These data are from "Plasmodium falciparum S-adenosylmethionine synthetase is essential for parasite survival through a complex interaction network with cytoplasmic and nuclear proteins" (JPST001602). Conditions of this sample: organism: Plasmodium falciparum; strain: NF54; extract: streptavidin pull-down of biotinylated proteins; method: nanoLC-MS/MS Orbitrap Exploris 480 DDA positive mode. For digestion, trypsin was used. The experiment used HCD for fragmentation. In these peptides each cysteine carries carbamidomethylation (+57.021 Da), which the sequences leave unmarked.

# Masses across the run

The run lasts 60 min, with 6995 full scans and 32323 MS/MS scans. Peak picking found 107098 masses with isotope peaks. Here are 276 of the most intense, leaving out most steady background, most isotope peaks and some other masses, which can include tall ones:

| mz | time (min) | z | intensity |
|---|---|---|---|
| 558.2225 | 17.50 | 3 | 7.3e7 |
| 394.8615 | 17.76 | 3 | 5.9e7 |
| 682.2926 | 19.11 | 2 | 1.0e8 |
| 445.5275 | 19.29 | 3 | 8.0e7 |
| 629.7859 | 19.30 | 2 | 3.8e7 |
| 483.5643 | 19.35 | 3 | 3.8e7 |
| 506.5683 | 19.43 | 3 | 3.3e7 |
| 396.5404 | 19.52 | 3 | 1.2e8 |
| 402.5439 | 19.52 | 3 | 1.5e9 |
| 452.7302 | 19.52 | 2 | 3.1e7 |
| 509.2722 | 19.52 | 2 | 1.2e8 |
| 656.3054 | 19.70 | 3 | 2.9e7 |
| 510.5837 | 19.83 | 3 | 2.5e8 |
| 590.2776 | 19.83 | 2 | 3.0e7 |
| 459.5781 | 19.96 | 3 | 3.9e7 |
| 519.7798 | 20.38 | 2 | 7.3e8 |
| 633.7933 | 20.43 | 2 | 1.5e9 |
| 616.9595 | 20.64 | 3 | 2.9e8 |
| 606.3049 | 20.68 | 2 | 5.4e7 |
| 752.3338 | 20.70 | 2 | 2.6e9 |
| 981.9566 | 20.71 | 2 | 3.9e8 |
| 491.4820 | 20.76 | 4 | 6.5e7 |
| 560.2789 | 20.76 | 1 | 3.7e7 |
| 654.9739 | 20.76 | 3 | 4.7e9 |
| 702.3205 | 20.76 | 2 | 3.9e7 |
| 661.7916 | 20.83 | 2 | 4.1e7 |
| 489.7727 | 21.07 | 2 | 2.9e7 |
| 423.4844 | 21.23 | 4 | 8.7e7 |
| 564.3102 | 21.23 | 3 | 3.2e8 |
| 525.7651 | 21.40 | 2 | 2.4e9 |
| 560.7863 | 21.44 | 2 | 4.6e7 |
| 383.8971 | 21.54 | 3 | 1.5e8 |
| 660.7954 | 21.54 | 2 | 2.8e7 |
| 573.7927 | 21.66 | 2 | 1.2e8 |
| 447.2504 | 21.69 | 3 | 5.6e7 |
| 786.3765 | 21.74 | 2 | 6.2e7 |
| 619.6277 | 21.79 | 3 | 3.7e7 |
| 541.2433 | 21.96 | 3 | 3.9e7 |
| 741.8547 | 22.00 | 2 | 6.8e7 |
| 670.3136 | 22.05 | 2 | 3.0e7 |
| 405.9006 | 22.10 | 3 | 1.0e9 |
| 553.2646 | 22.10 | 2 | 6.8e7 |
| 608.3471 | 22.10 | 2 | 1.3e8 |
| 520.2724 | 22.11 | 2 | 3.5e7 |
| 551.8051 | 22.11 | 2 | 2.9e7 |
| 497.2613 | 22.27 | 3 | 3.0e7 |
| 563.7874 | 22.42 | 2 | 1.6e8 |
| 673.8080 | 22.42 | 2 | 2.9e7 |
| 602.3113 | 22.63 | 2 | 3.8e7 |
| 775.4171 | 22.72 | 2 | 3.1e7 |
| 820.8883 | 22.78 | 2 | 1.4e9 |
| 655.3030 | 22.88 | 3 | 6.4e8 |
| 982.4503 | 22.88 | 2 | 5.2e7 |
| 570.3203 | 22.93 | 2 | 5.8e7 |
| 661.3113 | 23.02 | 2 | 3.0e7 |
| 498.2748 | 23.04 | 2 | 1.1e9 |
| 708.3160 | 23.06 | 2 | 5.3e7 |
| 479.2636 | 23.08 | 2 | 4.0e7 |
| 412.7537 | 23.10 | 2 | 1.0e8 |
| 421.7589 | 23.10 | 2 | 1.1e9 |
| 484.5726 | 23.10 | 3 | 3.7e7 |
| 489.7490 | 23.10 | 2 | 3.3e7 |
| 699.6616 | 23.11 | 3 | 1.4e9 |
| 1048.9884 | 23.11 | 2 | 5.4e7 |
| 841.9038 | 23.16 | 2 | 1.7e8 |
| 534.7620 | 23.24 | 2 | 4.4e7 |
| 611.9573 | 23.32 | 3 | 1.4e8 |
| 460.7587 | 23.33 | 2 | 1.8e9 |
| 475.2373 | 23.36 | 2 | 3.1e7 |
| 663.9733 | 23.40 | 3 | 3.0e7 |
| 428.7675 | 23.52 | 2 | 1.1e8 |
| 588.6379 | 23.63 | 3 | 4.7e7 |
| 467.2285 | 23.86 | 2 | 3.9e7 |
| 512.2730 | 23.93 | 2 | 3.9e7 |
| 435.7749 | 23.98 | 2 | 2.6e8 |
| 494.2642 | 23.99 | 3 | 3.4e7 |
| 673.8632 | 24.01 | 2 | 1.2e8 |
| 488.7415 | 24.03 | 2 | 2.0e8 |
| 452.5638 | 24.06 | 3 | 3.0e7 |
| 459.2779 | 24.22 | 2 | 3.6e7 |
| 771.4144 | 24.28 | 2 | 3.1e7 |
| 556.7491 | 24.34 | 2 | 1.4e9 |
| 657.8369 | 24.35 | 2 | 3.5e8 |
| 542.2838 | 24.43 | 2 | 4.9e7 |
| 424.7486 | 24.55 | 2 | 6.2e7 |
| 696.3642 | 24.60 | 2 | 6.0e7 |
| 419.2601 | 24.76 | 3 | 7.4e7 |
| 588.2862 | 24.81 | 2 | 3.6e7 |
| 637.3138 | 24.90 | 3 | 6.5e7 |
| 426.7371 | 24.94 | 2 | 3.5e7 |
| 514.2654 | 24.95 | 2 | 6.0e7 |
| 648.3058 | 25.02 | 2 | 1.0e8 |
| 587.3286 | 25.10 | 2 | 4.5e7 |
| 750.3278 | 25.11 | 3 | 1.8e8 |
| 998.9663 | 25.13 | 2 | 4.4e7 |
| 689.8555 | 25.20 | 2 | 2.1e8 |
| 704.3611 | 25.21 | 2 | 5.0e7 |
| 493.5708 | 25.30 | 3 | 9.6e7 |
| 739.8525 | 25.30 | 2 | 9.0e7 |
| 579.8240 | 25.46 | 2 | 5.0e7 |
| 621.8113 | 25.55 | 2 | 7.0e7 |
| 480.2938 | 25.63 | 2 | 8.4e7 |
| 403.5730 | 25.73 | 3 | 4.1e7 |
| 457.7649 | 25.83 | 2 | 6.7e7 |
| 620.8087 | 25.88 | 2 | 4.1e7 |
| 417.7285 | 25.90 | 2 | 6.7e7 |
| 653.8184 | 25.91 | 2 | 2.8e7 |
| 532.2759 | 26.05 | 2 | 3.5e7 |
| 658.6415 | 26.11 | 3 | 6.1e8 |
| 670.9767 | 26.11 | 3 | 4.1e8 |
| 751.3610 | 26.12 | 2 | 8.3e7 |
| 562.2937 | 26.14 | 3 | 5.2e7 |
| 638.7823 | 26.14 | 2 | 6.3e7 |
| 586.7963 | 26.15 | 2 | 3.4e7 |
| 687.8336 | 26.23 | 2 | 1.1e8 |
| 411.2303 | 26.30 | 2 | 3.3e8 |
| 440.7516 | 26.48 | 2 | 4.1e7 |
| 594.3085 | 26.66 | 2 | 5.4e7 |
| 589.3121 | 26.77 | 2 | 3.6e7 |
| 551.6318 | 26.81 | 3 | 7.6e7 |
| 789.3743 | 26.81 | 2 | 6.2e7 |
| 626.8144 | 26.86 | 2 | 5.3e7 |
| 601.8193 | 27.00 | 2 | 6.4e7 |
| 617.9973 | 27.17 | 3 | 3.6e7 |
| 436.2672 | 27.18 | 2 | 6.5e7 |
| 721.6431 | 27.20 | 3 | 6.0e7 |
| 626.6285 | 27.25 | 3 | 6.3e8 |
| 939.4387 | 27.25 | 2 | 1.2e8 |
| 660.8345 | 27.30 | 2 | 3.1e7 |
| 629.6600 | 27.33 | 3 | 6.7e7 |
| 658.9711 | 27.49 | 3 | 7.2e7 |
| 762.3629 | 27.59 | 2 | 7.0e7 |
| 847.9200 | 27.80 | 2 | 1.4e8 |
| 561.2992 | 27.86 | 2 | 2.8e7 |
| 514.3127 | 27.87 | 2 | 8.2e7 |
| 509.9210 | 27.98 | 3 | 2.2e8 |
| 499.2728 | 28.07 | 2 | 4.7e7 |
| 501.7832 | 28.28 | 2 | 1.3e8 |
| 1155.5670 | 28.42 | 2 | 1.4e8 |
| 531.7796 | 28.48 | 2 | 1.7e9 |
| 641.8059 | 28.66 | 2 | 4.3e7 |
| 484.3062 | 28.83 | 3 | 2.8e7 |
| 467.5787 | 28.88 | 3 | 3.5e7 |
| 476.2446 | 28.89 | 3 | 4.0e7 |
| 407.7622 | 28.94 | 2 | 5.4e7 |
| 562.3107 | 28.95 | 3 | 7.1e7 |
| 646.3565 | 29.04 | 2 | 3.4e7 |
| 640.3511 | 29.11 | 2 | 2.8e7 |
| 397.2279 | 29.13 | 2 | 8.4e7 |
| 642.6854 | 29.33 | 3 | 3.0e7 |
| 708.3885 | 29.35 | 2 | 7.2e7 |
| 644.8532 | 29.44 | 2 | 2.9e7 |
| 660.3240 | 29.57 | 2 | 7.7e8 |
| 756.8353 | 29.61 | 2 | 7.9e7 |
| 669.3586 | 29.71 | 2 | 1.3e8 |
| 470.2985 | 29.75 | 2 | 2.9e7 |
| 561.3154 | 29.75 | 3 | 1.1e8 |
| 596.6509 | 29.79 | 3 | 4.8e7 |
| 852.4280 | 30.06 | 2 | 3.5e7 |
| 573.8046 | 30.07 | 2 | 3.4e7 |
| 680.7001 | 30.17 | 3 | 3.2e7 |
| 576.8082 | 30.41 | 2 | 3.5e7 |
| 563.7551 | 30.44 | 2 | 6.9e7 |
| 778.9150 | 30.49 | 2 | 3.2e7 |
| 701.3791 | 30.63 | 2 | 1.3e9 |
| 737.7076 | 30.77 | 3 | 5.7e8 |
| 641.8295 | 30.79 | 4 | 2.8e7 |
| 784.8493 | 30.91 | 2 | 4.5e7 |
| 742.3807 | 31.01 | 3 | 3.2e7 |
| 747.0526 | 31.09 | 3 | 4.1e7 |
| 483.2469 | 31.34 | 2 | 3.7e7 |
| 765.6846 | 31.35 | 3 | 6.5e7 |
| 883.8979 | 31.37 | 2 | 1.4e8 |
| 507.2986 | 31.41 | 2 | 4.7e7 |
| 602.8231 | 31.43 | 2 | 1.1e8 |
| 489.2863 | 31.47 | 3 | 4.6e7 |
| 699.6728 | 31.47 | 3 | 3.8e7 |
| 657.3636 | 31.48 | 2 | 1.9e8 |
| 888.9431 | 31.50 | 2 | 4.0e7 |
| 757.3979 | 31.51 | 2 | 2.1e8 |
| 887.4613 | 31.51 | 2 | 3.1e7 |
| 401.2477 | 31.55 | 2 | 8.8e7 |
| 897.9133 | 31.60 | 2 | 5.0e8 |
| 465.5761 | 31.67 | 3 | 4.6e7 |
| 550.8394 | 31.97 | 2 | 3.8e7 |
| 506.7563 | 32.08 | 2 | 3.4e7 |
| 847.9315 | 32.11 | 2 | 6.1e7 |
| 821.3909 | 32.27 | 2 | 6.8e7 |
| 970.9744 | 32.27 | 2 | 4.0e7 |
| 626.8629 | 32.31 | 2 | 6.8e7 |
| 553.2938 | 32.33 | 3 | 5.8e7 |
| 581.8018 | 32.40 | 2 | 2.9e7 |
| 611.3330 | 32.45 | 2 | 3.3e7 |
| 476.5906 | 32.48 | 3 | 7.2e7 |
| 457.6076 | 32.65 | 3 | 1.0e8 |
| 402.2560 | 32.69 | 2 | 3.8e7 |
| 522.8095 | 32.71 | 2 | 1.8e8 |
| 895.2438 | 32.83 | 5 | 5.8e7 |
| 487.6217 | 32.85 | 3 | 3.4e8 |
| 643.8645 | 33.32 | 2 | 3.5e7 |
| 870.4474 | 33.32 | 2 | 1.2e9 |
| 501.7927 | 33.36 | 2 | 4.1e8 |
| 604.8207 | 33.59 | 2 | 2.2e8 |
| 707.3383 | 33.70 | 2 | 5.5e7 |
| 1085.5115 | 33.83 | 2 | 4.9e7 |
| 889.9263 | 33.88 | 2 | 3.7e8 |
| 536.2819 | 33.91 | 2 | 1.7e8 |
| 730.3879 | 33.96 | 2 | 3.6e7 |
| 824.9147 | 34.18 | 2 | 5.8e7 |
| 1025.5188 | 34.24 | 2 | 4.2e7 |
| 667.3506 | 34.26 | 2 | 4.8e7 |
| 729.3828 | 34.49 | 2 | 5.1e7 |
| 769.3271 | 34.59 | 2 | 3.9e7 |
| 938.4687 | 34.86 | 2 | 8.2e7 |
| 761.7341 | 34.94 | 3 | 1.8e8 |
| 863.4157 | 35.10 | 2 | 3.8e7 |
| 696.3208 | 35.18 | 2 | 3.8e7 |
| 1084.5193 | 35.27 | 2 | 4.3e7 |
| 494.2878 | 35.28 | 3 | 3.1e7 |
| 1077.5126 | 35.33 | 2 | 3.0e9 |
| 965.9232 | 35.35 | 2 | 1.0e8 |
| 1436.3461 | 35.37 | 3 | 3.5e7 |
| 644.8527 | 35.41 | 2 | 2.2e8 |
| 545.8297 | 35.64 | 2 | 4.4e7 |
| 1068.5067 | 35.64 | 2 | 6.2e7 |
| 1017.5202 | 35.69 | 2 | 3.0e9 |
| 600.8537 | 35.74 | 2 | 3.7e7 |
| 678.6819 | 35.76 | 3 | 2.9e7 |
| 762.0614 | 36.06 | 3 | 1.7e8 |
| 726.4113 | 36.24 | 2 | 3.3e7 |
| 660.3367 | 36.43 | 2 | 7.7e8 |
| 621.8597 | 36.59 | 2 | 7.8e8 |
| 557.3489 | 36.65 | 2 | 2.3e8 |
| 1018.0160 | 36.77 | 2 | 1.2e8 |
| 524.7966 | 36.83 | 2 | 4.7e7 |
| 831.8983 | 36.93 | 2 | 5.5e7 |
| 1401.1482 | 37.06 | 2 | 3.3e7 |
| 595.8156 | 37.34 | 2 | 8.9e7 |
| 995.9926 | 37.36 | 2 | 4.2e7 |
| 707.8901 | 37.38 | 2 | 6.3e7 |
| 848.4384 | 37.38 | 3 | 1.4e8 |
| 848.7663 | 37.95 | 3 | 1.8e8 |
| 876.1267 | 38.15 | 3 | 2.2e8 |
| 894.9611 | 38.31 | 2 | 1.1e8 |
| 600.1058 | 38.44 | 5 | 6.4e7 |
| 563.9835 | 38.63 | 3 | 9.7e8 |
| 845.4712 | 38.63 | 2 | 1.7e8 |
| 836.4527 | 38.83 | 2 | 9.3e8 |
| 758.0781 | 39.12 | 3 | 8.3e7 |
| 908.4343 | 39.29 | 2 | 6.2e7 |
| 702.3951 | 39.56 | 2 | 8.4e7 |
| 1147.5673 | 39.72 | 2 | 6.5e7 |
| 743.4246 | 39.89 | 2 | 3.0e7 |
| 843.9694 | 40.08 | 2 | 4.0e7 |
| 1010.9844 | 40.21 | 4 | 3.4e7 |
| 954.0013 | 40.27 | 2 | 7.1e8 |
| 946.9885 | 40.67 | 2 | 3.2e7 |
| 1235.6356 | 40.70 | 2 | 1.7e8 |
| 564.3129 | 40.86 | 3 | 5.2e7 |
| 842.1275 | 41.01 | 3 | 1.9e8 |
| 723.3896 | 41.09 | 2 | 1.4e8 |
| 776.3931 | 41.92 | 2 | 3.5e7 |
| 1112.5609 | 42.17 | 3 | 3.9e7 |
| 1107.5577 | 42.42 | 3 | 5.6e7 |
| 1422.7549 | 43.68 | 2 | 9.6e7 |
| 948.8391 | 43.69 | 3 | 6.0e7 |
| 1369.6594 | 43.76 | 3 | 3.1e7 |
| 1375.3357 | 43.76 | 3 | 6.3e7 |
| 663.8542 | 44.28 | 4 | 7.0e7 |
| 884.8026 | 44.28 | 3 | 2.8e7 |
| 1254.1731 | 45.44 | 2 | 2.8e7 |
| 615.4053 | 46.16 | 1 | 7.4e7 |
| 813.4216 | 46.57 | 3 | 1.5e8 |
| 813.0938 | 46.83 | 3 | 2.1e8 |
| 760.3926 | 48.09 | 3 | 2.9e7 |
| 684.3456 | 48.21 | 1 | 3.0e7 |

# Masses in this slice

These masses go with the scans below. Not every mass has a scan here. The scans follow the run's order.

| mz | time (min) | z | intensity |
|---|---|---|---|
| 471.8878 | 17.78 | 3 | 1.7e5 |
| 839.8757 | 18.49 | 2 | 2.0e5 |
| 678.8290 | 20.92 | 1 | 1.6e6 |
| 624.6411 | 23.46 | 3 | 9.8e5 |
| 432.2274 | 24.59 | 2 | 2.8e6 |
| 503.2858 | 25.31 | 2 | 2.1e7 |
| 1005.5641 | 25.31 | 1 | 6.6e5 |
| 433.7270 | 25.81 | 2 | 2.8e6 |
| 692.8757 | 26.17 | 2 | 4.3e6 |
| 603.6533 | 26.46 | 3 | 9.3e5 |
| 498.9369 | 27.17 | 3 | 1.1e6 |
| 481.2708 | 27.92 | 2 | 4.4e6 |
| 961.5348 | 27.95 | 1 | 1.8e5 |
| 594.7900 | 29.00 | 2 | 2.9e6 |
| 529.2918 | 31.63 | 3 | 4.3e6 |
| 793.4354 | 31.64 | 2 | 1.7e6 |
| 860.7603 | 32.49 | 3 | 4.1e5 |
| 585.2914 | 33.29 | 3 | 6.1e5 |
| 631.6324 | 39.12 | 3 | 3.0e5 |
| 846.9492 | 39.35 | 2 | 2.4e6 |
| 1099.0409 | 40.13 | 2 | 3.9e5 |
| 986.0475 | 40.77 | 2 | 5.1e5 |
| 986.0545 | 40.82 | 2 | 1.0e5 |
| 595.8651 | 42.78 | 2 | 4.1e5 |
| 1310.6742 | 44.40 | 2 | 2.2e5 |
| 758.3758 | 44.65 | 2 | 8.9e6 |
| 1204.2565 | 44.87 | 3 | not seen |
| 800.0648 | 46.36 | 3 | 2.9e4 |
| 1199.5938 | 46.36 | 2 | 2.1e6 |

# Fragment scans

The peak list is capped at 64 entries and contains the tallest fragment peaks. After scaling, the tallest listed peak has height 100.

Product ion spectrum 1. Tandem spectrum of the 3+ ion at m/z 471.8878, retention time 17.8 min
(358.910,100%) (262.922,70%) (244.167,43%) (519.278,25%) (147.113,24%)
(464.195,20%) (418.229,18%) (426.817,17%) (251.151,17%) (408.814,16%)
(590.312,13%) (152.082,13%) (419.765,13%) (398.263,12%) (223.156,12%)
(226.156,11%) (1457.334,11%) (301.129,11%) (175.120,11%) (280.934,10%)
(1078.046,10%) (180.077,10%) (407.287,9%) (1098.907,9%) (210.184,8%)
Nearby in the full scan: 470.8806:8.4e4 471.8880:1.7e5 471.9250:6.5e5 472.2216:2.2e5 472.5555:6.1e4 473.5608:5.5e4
Peptide call: YYHISCATSSPK
Probability: 0.99
Peak identities:
y1	147.11
y2-H2O	226.16
y2	244.17
y4	418.23
b3	464.20
y5	519.28
y6	590.31

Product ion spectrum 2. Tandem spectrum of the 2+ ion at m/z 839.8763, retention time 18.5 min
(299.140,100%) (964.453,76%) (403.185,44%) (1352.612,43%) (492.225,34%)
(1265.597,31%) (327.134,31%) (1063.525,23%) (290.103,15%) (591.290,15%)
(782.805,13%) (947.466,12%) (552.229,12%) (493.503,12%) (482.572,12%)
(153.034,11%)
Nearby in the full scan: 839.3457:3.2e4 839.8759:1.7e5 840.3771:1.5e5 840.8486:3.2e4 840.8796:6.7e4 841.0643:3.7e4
Peptide call: YYSSDVGSTQVCANK
Probability: 0.90
Peak identities:
a2	299.14
b2	327.13
y4	492.23
y5	591.29
y9	964.45
y10	1063.53
y12	1265.60
y13	1352.61

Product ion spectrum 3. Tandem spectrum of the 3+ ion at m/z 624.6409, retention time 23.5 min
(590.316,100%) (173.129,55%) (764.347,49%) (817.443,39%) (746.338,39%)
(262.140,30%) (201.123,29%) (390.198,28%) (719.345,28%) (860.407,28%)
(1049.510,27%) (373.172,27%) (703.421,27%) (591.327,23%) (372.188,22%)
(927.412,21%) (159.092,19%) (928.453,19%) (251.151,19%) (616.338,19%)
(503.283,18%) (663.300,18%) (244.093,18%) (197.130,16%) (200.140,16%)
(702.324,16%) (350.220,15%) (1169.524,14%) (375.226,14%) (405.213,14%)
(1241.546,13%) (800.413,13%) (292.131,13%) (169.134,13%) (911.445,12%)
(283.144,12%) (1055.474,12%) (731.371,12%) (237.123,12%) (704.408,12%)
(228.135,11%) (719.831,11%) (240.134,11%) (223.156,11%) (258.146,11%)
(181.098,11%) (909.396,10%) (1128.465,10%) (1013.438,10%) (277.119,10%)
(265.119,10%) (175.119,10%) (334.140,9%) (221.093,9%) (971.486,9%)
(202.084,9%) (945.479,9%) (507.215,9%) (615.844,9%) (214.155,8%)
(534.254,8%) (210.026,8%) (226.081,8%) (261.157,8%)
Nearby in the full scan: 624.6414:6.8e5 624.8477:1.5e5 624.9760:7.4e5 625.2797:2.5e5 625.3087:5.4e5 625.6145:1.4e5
Peptide call: KEFEETYQNISIQDK
Probability: 0.99
Peak identities:
int IS-CO	173.13
int NI-CO	200.14
int IS	201.12
int NI	228.14
int TY-CO	237.12
b2-H2O	240.13
int QD	244.09
b2	258.15
y2	262.14
int TY	265.12
int EF	277.12
int YQ	292.13
y3-H2O	372.19
y3-NH3	373.17
y3	390.20
b3	405.21
y4	503.28
b4	534.25
y5	590.32
b5	663.30
b6-H2O	746.34
b6	764.35
y7-NH3	800.41
y7	817.44
b7-H2O	909.40
b7	927.41
b8	1055.47

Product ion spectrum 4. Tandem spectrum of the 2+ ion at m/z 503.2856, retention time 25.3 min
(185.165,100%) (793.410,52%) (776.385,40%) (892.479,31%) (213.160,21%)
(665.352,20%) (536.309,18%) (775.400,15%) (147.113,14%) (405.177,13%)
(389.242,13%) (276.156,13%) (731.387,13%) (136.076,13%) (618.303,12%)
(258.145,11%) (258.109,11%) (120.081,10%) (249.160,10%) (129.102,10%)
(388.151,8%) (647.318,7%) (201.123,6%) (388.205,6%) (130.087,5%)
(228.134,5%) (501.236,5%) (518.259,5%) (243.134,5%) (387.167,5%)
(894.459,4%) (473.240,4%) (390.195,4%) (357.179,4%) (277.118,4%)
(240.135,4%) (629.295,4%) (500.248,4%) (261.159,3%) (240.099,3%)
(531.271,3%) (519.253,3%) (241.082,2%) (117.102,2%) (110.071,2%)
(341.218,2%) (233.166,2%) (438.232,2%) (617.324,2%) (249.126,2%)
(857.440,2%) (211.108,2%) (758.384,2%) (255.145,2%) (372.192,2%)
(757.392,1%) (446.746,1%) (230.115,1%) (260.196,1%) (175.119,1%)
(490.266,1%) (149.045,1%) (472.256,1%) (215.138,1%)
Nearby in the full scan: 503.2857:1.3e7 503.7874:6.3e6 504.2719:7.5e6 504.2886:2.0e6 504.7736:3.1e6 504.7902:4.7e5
Peptide call: IVQEFLEK
Probability: 0.99
Peak identities:
imm F	120.08
y1-H2O	129.10
y1-NH3	130.09
y1	147.11
a2	185.17
b2	213.16
int LE-CO	215.14
int VQ	228.13
int QE-CO	230.12
int FL-CO	233.17
int QE-H2O	240.10
int LE	243.13
int QE	258.11
y2-H2O	258.15
int FL	261.16
y2	276.16
int EF	277.12
b3	341.22
int VQE	357.18
int QEF-H2O	387.17
y6-H2O²⁺	388.21
y3	389.24
int QEF	405.18
y7-NH3²⁺	438.23
y7²⁺	446.75
int QEFL	518.26
y4	536.31
y5	665.35
y6-H2O	775.40
y6-NH3	776.39
y6	793.41
y7	892.48

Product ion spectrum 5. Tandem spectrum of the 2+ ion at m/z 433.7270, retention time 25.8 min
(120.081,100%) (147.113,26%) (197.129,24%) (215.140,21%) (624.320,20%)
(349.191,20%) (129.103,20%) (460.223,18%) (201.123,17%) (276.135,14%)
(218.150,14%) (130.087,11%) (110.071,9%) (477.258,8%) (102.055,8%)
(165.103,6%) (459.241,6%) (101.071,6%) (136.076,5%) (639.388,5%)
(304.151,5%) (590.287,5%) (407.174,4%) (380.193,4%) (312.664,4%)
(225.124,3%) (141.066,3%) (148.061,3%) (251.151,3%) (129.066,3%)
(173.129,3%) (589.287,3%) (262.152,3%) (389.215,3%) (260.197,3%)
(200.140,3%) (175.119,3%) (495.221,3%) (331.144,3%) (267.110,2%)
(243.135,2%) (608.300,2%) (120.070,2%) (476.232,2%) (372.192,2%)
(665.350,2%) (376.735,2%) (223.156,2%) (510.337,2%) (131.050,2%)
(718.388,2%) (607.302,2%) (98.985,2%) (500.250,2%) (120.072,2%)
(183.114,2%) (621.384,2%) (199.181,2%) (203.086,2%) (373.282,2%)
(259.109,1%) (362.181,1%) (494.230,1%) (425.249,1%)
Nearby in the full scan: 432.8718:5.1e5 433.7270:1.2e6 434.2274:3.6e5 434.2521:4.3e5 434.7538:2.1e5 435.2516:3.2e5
Peptide call: ELFQMAK
Probability: 0.99
Peak identities:
imm Q	101.07
a1	102.06
imm F	120.08
y1-H2O	129.10
y1-NH3	130.09
y1	147.11
y2-H2O	200.14
y2-NH3	201.12
int MA	203.09
a2	215.14
y2	218.15
b2-H2O	225.12
b2	243.14
int FQ	276.14
y5-NH3²⁺	304.15
y5²⁺	312.66
int QMA	331.14
y3	349.19
b3-H2O	372.19
int FQM	407.17
y4-H2O	459.24
y4-NH3	460.22
b4-H2O	500.25
y5	624.32

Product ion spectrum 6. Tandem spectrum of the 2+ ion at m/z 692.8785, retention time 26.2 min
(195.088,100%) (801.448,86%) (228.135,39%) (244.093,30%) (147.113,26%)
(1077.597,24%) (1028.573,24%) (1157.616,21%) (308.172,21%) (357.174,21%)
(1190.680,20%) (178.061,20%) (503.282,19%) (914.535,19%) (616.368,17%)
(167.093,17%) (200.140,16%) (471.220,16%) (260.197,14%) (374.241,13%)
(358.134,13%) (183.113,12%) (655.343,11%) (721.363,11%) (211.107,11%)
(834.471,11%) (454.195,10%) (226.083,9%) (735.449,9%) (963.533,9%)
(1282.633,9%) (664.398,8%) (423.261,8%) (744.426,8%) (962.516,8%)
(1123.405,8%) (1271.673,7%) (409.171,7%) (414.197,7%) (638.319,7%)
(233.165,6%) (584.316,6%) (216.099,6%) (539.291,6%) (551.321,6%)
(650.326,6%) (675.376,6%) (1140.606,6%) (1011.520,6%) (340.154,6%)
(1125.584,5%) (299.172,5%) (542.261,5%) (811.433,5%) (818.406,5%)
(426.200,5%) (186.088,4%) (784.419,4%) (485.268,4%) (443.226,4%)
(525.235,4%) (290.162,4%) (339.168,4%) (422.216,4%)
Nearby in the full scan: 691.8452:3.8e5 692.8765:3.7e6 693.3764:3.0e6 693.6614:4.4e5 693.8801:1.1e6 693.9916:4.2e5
Peptide call: INENIGQIENIK
Probability: 0.98
Peak identities:
y1	147.11
int GQ	186.09
a2	200.14
b2-NH3	211.11
int NE-CO	216.10
int NE-H2O	226.08
b2	228.14
int NE	244.09
y2	260.20
int IGQ	299.17
b3-H2O	339.17
b3-NH3	340.15
b3	357.17
int NEN	358.13
y3	374.24
int ENIG	414.20
a4	443.23
b4-NH3	454.20
b4	471.22
y4-H2O	485.27
y4	503.28
y5	616.37
y6	744.43
y7-NH3	784.42
y7	801.45
y8	914.54
b9	1011.52
y9	1028.57
y10	1157.62
y11	1271.67

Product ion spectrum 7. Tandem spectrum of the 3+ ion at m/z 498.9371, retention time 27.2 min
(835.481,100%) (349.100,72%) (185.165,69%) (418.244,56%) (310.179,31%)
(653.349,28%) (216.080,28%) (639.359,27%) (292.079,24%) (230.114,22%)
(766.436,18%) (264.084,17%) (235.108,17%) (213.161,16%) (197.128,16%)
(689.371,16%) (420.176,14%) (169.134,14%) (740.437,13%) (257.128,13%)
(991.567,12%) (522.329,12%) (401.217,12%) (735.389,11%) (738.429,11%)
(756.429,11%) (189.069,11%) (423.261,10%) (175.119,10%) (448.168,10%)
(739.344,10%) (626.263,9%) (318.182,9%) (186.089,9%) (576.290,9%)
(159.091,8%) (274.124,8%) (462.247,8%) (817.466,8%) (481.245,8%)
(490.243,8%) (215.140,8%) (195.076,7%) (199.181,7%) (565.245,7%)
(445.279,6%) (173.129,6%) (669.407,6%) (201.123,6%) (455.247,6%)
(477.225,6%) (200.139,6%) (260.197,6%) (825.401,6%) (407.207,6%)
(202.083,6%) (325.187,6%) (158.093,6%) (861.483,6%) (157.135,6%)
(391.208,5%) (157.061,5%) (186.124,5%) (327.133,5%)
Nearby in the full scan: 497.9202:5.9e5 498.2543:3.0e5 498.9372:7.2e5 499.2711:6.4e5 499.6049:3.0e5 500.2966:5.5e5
Peptide call: VLCMGVPVGHANLK
Probability: 0.99
Peak identities:
a2	185.17
b2	213.16
y2	260.20
int CMG	349.10
int PVGH	391.21
y8²⁺	418.24
y4	445.28
int CMGV	448.17
int PVGHA	462.25
int PVGHAN	576.29
y6	639.36
y7	738.43
y8	835.48
y10	991.57

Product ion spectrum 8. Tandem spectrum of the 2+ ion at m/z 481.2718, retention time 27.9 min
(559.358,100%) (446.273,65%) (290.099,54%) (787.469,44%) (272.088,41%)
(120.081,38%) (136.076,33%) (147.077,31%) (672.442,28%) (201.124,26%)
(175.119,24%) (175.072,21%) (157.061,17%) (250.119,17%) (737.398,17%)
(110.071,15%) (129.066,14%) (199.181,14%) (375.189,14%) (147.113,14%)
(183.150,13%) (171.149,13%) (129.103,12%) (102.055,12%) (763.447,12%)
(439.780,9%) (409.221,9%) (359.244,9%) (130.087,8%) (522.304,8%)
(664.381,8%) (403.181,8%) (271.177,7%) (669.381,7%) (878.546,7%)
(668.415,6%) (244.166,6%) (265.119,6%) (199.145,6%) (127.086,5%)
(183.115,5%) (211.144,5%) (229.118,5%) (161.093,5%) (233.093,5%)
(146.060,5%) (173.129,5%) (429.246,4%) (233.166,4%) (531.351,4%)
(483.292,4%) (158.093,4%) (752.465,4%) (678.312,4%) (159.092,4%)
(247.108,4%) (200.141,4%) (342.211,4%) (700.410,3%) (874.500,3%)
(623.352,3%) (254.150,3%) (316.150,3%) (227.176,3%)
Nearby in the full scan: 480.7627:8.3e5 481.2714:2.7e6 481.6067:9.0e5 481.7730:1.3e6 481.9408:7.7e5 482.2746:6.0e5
Peptide call: SSDIISALR
Probability: 0.99
Peak identities:
a2	147.08
b2-H2O	157.06
y1-NH3	158.09
int IS-CO	173.13
b2	175.07
y1	175.12
int IS-H2O	183.12
int II-CO	199.18
int IS	201.12
int II	227.18
int DI	229.12
y2-NH3	271.18
b3-H2O	272.09
b3	290.10
int SDI	316.15
y3-NH3	342.21
y3	359.24
a4	375.19
b4	403.18
y4-NH3	429.25
y4	446.27
y5	559.36
y6	672.44
y7	787.47
y8	874.50

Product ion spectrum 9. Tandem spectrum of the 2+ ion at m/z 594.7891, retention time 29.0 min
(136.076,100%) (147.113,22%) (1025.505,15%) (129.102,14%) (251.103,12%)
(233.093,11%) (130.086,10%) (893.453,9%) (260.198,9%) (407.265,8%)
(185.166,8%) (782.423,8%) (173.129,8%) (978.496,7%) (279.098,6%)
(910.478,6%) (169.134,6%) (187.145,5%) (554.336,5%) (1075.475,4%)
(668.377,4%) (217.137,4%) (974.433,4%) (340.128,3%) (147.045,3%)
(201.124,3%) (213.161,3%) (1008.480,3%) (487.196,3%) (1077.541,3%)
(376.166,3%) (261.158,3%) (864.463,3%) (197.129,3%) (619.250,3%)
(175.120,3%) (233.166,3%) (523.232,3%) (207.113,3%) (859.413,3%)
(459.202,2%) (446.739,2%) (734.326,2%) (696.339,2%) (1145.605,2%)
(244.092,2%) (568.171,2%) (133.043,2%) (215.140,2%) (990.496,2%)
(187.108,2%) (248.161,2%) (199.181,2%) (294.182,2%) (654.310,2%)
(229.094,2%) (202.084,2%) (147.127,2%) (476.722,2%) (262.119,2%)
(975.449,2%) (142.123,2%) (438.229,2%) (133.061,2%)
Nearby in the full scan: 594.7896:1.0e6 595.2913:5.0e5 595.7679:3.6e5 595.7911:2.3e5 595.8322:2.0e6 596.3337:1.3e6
Peptide call: YDQNNFFLK
Probability: 0.99
Peak identities:
y1-H2O	129.10
y1-NH3	130.09
imm Y	136.08
y1	147.11
int NN	229.09
int DQ	244.09
a2	251.10
y2	260.20
int NF	262.12
b2	279.10
y3	407.27
int NNFF	523.23
y4	554.34
y5	668.38
y6	782.42
y7-NH3	893.45
y7	910.48
y8-NH3	1008.48
y8	1025.51

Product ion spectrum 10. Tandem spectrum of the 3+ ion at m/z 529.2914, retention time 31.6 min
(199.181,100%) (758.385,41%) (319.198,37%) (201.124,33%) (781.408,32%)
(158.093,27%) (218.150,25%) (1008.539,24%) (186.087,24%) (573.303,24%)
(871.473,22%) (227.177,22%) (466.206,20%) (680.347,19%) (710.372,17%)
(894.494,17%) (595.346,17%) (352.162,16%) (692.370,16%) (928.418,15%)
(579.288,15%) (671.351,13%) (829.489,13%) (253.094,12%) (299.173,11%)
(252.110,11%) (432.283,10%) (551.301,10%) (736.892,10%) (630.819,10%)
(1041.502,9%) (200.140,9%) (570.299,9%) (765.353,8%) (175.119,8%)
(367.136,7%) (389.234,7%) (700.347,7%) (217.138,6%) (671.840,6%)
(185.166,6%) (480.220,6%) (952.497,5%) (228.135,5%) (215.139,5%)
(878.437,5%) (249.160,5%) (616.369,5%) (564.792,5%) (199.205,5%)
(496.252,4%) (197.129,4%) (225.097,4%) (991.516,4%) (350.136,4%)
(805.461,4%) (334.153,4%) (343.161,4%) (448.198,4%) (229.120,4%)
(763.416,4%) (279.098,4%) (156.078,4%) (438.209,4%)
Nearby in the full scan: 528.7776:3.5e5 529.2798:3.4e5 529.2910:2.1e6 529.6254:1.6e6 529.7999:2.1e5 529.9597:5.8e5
Peptide call: LIVDHNIADYITAK
Probability: 0.99
Peak identities:
int IT-H2O	197.13
a2	199.18
y2-H2O	200.14
y2-NH3	201.12
int IT	215.14
y2	218.15
int DH-CO	225.10
b2	227.18
int NI	228.14
int HN	252.11
int DH	253.09
int DY	279.10
int NIA	299.17
y3	319.20
int ADY	350.14
int VDH	352.16
int DHN	367.14
y4	432.28
int VDHN	466.21
int DHNI	480.22
y9-NH3²⁺	496.25
y10-NH3²⁺	564.79
y10²⁺	573.30
y5	595.35
y11²⁺	630.82
y12-H2O²⁺	671.35
y12-NH3²⁺	671.84
y12²⁺	680.35
b6	692.37
y6	710.37
y13²⁺	736.89
y7	781.41
b7	805.46
y8	894.49
b9	991.52
y9	1008.54

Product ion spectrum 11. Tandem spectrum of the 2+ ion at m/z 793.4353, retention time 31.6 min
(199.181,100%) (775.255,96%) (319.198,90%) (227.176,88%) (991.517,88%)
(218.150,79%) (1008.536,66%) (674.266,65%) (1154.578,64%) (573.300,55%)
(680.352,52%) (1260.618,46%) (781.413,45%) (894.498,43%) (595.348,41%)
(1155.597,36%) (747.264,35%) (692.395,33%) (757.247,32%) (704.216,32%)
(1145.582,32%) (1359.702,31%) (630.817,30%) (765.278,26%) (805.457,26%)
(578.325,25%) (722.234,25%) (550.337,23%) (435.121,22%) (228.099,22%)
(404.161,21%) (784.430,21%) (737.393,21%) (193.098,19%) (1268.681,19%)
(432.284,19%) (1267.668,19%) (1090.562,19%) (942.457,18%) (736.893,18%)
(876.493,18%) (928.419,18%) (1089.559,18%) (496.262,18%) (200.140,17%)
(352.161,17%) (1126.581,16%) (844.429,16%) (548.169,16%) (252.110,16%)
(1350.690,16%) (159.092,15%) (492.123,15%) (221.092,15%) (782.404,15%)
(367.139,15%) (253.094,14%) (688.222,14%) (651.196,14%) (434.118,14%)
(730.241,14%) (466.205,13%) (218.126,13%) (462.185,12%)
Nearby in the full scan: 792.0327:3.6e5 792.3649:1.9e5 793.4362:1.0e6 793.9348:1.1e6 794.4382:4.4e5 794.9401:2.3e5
Same neutral mass as scan 10, in a different charge state and at about the same time. Recurring here: that scan's y5, y7, y8, y9, y10²⁺, y11²⁺, y12²⁺ and y13²⁺.
Peptide call: LIVDHNIADYITAK
Probability: 0.99
Peak identities:
a2	199.18
y2-H2O	200.14
y2	218.15
b2	227.18
int HN	252.11
int DH	253.09
y3	319.20
int VDH	352.16
int DHN	367.14
y4	432.28
int VDHN	466.21
b9²⁺	496.26
a5	550.34
y10²⁺	573.30
b5	578.33
y5	595.35
y11²⁺	630.82
y12²⁺	680.35
y13²⁺	736.89
y13²⁺ 13C	737.39
y7	781.41
precursor-H2O²⁺	784.43
b7	805.46
b8	876.49
y8	894.50
b9	991.52
y9	1008.54
y10	1145.58
b10	1154.58
y11	1260.62
b11	1267.67
b11 13C	1268.68
b12-H2O	1350.69
y12	1359.70

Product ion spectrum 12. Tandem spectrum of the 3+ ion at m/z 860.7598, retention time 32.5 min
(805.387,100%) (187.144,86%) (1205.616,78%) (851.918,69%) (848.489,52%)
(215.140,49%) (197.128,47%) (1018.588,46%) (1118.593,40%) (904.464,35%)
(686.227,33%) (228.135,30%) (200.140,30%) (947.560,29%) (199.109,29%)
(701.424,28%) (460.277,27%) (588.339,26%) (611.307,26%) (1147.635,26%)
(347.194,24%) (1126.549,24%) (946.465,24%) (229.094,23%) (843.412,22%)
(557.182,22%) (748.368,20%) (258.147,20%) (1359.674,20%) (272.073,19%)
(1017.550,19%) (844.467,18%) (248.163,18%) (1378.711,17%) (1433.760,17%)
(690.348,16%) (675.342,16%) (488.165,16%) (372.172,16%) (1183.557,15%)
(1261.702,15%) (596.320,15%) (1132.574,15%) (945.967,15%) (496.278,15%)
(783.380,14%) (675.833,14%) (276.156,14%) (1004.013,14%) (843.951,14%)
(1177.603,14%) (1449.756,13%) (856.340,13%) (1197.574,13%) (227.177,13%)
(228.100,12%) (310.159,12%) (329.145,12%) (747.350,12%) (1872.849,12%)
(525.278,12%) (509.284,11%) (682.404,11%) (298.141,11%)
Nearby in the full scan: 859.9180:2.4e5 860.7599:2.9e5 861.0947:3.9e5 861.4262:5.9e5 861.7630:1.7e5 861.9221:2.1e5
Peptide call: none found

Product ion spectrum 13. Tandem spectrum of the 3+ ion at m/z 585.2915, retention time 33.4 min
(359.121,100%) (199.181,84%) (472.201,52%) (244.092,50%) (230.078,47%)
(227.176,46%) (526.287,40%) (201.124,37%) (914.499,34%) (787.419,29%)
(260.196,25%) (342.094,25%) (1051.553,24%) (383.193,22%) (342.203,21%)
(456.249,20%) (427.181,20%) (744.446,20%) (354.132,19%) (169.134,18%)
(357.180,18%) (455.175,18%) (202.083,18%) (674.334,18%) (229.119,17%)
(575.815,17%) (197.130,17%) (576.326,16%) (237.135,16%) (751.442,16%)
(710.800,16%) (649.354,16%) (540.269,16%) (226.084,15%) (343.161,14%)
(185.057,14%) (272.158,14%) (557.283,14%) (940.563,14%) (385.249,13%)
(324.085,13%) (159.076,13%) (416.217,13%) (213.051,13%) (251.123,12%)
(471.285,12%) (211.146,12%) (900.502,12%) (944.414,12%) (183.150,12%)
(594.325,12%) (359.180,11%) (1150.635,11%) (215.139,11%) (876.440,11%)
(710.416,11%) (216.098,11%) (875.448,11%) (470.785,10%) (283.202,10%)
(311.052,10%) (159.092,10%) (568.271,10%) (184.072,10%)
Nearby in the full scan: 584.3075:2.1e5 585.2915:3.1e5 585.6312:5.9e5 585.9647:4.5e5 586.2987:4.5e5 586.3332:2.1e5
Peptide call: no reliable match

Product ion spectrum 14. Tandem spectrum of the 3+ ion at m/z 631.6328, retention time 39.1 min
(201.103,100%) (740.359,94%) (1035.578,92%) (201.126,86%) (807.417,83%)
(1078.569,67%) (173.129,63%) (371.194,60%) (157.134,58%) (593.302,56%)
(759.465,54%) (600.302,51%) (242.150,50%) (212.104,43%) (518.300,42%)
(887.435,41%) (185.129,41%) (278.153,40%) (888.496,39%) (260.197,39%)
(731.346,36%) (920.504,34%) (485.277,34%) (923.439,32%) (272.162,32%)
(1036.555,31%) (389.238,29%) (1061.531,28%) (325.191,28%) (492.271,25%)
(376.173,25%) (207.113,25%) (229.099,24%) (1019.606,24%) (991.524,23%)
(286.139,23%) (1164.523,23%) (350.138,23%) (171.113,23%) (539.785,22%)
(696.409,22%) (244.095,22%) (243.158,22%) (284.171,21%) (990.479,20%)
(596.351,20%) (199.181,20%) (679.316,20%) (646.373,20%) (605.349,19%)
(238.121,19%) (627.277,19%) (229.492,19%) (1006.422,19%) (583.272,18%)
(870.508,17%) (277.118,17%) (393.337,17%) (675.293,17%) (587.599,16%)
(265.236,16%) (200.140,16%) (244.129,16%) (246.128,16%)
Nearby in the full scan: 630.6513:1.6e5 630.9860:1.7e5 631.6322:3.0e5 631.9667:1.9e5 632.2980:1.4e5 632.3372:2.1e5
Peptide call: KDDQLMTSSFFSDLMK
Probability: 0.90
Peak identities:
b2	244.13
y2	278.15
b5-NH3	583.27
y5	593.30
b5	600.30
b6	731.35
y6	740.36
y7	887.44

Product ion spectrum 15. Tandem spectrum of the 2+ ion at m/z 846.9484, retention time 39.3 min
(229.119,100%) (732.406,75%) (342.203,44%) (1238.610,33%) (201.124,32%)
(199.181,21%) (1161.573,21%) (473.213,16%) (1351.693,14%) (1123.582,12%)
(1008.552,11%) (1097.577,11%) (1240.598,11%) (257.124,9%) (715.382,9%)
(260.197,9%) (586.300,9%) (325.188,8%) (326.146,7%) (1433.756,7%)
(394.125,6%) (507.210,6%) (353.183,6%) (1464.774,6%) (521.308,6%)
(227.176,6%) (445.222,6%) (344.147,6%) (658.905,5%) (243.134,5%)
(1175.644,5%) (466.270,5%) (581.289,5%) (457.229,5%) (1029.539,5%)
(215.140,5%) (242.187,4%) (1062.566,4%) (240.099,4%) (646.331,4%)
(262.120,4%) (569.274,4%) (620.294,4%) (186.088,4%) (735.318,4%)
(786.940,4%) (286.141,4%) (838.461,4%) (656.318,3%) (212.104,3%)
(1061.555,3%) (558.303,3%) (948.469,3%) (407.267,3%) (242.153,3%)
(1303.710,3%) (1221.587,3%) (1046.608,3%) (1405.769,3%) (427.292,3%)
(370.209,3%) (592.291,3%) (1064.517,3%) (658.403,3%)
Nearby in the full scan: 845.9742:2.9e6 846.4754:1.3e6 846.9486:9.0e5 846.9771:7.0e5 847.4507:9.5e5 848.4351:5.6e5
Peptide call: VELIDDYLPNNFIK
Probability: 0.99
Peak identities:
int LI-CO	199.18
a2	201.12
int PN	212.10
int EL-CO	215.14
int LI	227.18
b2	229.12
y2-H2O	242.19
int EL	243.13
y2	260.20
int NF	262.12
int LPN	325.19
int PNN	326.15
b3	342.20
int IDD	344.15
int DDY	394.13
y3	407.27
int LIDD	457.23
int PNNF	473.21
int IDDY	507.21
y4	521.31
int PNNFI	586.30
y6-NH3	715.38
y6	732.41
y8	1008.55
y9	1123.58
y10-NH3	1221.59
y10	1238.61
y11	1351.69
y12	1464.77

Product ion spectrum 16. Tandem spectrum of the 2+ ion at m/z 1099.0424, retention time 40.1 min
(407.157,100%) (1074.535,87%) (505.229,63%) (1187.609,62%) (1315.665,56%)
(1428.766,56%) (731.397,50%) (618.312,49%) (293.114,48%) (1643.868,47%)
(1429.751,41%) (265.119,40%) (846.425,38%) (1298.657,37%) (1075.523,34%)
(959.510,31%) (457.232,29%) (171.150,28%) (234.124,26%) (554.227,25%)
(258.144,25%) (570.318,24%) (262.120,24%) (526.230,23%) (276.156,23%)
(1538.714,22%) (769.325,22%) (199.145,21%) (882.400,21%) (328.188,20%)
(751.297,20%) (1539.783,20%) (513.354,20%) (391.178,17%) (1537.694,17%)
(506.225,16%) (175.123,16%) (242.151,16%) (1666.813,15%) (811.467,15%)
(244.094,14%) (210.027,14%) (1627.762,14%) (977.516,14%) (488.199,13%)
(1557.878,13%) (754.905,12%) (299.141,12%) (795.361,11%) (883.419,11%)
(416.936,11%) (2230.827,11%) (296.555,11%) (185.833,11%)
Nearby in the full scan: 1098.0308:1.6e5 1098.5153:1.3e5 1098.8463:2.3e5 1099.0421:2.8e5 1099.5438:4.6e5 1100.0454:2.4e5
Peptide call: YENFSQLQIDLDLINDEK
Probability: 0.99
Peak identities:
int NF-CO	234.12
int QL	242.15
int EN	244.09
y2-H2O	258.14
int NF	262.12
a2	265.12
y2	276.16
b2	293.11
b3	407.16
int IDLD	457.23
y4-NH3	488.20
y4	505.23
a4	526.23
b4	554.23
y5	618.31
y6	731.40
b6	769.33
y7	846.43
b7	882.40
y8	959.51
y9	1074.54
y10	1187.61
y11-NH3	1298.66
y12	1428.77
y13-NH3	1539.78
y14	1643.87

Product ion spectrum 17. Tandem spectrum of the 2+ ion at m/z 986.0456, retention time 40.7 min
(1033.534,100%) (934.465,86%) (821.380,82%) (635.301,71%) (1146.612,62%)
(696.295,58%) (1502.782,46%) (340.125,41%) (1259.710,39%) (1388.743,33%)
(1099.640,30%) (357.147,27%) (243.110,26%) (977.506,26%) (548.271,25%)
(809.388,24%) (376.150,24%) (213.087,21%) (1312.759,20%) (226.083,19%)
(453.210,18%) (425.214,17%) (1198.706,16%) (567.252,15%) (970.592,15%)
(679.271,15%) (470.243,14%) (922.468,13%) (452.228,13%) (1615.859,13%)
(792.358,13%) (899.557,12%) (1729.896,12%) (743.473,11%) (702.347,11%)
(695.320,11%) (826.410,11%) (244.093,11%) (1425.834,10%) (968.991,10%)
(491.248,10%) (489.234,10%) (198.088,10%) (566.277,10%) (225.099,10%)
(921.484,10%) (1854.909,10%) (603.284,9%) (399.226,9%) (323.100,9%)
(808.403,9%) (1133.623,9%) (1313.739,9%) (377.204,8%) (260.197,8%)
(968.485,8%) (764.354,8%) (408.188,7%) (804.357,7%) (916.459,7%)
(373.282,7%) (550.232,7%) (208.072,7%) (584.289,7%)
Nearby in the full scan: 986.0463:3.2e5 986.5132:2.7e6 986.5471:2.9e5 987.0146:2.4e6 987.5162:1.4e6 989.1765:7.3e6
Peptide call: VAPDYLNVEAGVGEALILK
Probability: 0.90
Peak identities:
y2	260.20
y3	373.28
y7	743.47
y9	899.56
y10	970.59
y11	1099.64
y12	1198.71
y13	1312.76
y14	1425.83
Probable second peptide in the scan: QNNLNELIVLWSGNTEK, 2+, precursor 986.51. Ions: b2 243.11, y3 377.20, y4 491.25, y5 548.27, y6 635.30, y7 821.38, b7 826.41, y8 934.47, y9 1033.53, y10 1146.61, y11 1259.71, y12 1388.74, y13 1502.78

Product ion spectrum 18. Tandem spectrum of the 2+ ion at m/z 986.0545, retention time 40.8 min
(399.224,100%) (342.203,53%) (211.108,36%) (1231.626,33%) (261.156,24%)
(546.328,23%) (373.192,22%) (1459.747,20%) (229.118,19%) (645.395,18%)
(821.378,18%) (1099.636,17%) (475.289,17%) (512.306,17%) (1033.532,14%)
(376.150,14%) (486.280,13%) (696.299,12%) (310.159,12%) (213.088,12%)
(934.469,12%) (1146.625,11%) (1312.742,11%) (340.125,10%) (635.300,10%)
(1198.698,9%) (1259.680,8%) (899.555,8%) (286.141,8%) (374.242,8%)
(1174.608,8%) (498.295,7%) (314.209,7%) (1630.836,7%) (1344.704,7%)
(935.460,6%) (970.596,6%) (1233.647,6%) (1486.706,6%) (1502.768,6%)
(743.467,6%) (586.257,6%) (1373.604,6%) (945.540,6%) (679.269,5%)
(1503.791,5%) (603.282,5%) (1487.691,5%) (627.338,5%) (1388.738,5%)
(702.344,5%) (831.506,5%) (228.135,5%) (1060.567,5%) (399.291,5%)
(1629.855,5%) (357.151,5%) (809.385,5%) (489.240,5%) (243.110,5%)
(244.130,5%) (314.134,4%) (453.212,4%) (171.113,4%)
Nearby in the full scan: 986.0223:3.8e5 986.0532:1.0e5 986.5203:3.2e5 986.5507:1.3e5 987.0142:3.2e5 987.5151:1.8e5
The same precursor as scan 17 and at about the same time. The peaks in common include that scan's y7, y9, y10, y11, y12 and y13.
Peptide call: VAPDYLNVEAGVGEALILK
Probability: 0.90
Peak identities:
b2	171.11
y7	743.47
y9	899.56
y10	970.60
y11	1099.64
y12	1198.70
y13	1312.74
Probable second peptide in the scan: QNNLNELIVLWSGNTEK, 2+, precursor 986.51. Ions: b2 243.11, b3 357.15, y6 635.30, y7 821.38, y8 934.47, y9 1033.53, y12 1388.74

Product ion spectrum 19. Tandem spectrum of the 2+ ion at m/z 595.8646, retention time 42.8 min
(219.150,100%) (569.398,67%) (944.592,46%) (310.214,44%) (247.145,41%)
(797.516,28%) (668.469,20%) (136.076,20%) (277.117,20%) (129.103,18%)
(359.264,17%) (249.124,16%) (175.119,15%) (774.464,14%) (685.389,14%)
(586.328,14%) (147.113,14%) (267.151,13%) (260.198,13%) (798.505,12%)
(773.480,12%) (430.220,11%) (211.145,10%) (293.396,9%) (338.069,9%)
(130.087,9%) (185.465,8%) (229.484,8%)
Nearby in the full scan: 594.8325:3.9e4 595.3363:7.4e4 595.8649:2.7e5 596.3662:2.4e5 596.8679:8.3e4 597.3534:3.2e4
Peptide call: VFFEVPLVIK
Probability: 0.99
Peak identities:
y1-H2O	129.10
y1-NH3	130.09
y1	147.11
int PL	211.15
a2	219.15
b2	247.15
int FE-CO	249.12
y2	260.20
int FE	277.12
int VPL	310.21
y3	359.26
y5	569.40
y6	668.47
y7	797.52
y8	944.59

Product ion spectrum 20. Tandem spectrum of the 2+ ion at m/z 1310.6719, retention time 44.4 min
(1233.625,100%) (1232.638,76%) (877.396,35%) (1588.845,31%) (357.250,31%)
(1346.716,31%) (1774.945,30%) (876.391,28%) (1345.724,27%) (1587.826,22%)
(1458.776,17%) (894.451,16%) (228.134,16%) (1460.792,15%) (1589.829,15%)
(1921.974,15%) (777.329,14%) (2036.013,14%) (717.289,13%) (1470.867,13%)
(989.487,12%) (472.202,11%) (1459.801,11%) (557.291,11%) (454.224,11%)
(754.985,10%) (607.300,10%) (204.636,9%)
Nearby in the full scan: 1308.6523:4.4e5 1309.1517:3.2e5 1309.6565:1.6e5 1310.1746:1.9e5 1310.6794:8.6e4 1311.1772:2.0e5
Peptide call: IEDNLNFSVEIIPLQ(deam)DCYVPIK
Probability: 0.85
Peak identities:
int NL	228.13
y3	357.25
b4	472.20
y7-NH3	877.40
y7	894.45
y10	1233.63
y11	1346.72
y12	1459.80
y12 13C	1460.79
y13	1588.85
y15	1774.95
y16	1921.97
y17	2036.01

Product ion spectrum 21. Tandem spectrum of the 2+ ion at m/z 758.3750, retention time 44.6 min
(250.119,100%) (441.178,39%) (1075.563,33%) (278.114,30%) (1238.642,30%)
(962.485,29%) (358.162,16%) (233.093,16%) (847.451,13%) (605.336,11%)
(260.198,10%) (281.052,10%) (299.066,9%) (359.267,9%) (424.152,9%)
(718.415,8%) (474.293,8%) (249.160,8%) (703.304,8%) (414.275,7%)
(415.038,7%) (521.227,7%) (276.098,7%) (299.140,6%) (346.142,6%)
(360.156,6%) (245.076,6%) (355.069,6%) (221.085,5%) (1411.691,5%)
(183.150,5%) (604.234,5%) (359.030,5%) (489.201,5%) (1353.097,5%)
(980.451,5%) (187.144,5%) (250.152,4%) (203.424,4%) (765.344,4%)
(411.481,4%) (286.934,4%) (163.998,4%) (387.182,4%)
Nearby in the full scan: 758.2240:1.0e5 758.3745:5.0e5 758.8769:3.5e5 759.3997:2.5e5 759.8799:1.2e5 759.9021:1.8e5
Peptide call: NYYLDEIMDVLK
Probability: 0.99
Peak identities:
int DE	245.08
a2	250.12
y2	260.20
b2	278.11
int MDV	346.14
int LDE	358.16
y3	359.27
int IMD	360.16
b3-NH3	424.15
b3	441.18
y4	474.29
int DEIM	489.20
int YLDE	521.23
y5	605.34
y6	718.42
y7	847.45
y8	962.49
y9	1075.56
y10	1238.64

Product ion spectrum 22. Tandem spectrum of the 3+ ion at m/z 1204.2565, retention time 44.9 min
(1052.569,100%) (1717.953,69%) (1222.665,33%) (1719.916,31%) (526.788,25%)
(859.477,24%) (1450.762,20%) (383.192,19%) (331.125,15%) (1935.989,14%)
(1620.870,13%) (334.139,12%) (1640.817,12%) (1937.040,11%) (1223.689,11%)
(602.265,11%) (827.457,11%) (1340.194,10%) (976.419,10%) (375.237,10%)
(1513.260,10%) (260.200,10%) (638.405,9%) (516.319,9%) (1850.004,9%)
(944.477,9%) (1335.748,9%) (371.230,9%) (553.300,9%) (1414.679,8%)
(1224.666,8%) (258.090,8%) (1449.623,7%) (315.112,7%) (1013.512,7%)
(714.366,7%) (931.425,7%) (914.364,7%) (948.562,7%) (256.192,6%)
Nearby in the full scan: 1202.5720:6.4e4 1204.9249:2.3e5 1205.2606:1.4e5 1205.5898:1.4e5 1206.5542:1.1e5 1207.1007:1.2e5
Peptide call: NDTPCGSTVGSMVAANLSMPGIDIGIPQLAMHSIR
Probability: 0.90
Peak identities:
int PC	258.09
int PCG	315.11
b3	331.13
y3	375.24
int PGID	383.19
y9²⁺	526.79
int PGIDIG	553.30
int PCGSTV	602.27
y6	714.37
y7	827.46
y16²⁺	859.48
b9-H2O	914.36
y9	1052.57
y11	1222.67
y12	1335.75
y26²⁺	1340.19
y13	1450.76
y15	1620.87
y32²⁺	1640.82
y16	1717.95
y18	1935.99

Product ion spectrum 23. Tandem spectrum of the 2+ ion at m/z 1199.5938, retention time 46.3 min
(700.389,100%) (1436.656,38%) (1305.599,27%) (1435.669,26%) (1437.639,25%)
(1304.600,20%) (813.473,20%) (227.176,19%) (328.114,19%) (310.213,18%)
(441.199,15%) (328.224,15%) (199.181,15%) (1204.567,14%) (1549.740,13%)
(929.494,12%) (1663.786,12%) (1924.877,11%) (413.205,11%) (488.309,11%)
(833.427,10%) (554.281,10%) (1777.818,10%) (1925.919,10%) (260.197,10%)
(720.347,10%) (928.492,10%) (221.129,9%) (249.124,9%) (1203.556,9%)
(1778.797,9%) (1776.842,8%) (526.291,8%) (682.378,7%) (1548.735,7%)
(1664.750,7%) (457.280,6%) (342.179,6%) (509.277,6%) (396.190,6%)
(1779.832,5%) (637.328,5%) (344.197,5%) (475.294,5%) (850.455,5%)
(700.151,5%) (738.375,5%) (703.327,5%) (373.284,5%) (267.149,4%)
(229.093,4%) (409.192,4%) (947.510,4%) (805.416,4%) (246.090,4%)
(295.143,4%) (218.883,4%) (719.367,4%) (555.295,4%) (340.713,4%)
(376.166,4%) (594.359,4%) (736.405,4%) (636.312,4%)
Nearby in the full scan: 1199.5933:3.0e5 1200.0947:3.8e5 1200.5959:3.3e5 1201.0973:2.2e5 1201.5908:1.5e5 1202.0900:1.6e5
Peptide call: ILTFFNNIMTCDDIPDDILK
Probability: 0.99
Peak identities:
a2	199.18
int TF-CO	221.13
b2	227.18
int NN	229.09
int TF	249.12
y2	260.20
int FF-CO	267.15
int FF	295.14
b3-H2O	310.21
int PDD	328.11
b3	328.22
int NNI	342.18
y3	373.28
int TFF	396.19
int DDIP	441.20
b4-H2O	457.28
b4	475.29
y4	488.31
int LTFF	509.28
int PDDIL	554.28
y6-H2O	682.38
y6	700.39
b6	736.41
y7	813.47
b7-NH3	833.43
b7	850.46
y8	928.49
y10	1203.56
y11	1304.60
y11 13C	1305.60
y13	1548.74
y13 13C	1549.74
y15	1776.84
b15-H2O	1777.82
b15-NH3	1778.80

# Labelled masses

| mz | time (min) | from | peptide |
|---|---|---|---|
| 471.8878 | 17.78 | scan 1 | YYHISCATSSPK |
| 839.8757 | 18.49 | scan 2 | YYSSDVGSTQVCANK |
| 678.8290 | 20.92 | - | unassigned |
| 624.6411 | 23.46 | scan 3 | KEFEETYQNISIQDK |
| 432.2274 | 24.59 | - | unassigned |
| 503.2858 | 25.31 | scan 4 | IVQEFLEK |
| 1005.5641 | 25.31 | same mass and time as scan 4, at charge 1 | IVQEFLEK |
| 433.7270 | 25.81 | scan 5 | ELFQMAK |
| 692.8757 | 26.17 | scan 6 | INENIGQIENIK |
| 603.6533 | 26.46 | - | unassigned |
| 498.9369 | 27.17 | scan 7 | VLCMGVPVGHANLK |
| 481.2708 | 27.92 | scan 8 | SSDIISALR |
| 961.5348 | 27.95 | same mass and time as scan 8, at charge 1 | SSDIISALR |
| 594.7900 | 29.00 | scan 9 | YDQNNFFLK |
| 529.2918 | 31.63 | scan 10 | LIVDHNIADYITAK |
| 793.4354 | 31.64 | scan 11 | LIVDHNIADYITAK |
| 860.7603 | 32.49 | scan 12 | unassigned |
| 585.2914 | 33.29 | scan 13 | unassigned |
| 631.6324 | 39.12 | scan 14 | KDDQLMTSSFFSDLMK |
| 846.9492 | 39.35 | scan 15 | VELIDDYLPNNFIK |
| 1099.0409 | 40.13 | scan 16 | YENFSQLQIDLDLINDEK |
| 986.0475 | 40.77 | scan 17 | VAPDYLNVEAGVGEALILK |
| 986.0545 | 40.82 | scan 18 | VAPDYLNVEAGVGEALILK |
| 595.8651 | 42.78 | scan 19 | VFFEVPLVIK |
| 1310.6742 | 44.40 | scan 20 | IEDNLNFSVEIIPLQ(deam)DCYVPIK |
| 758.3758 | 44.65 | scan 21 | NYYLDEIMDVLK |
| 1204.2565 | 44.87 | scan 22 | NDTPCGSTVGSMVAANLSMPGIDIGIPQLAMHSIR |
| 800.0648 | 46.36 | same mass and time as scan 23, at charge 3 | ILTFFNNIMTCDDIPDDILK |
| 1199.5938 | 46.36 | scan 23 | ILTFFNNIMTCDDIPDDILK |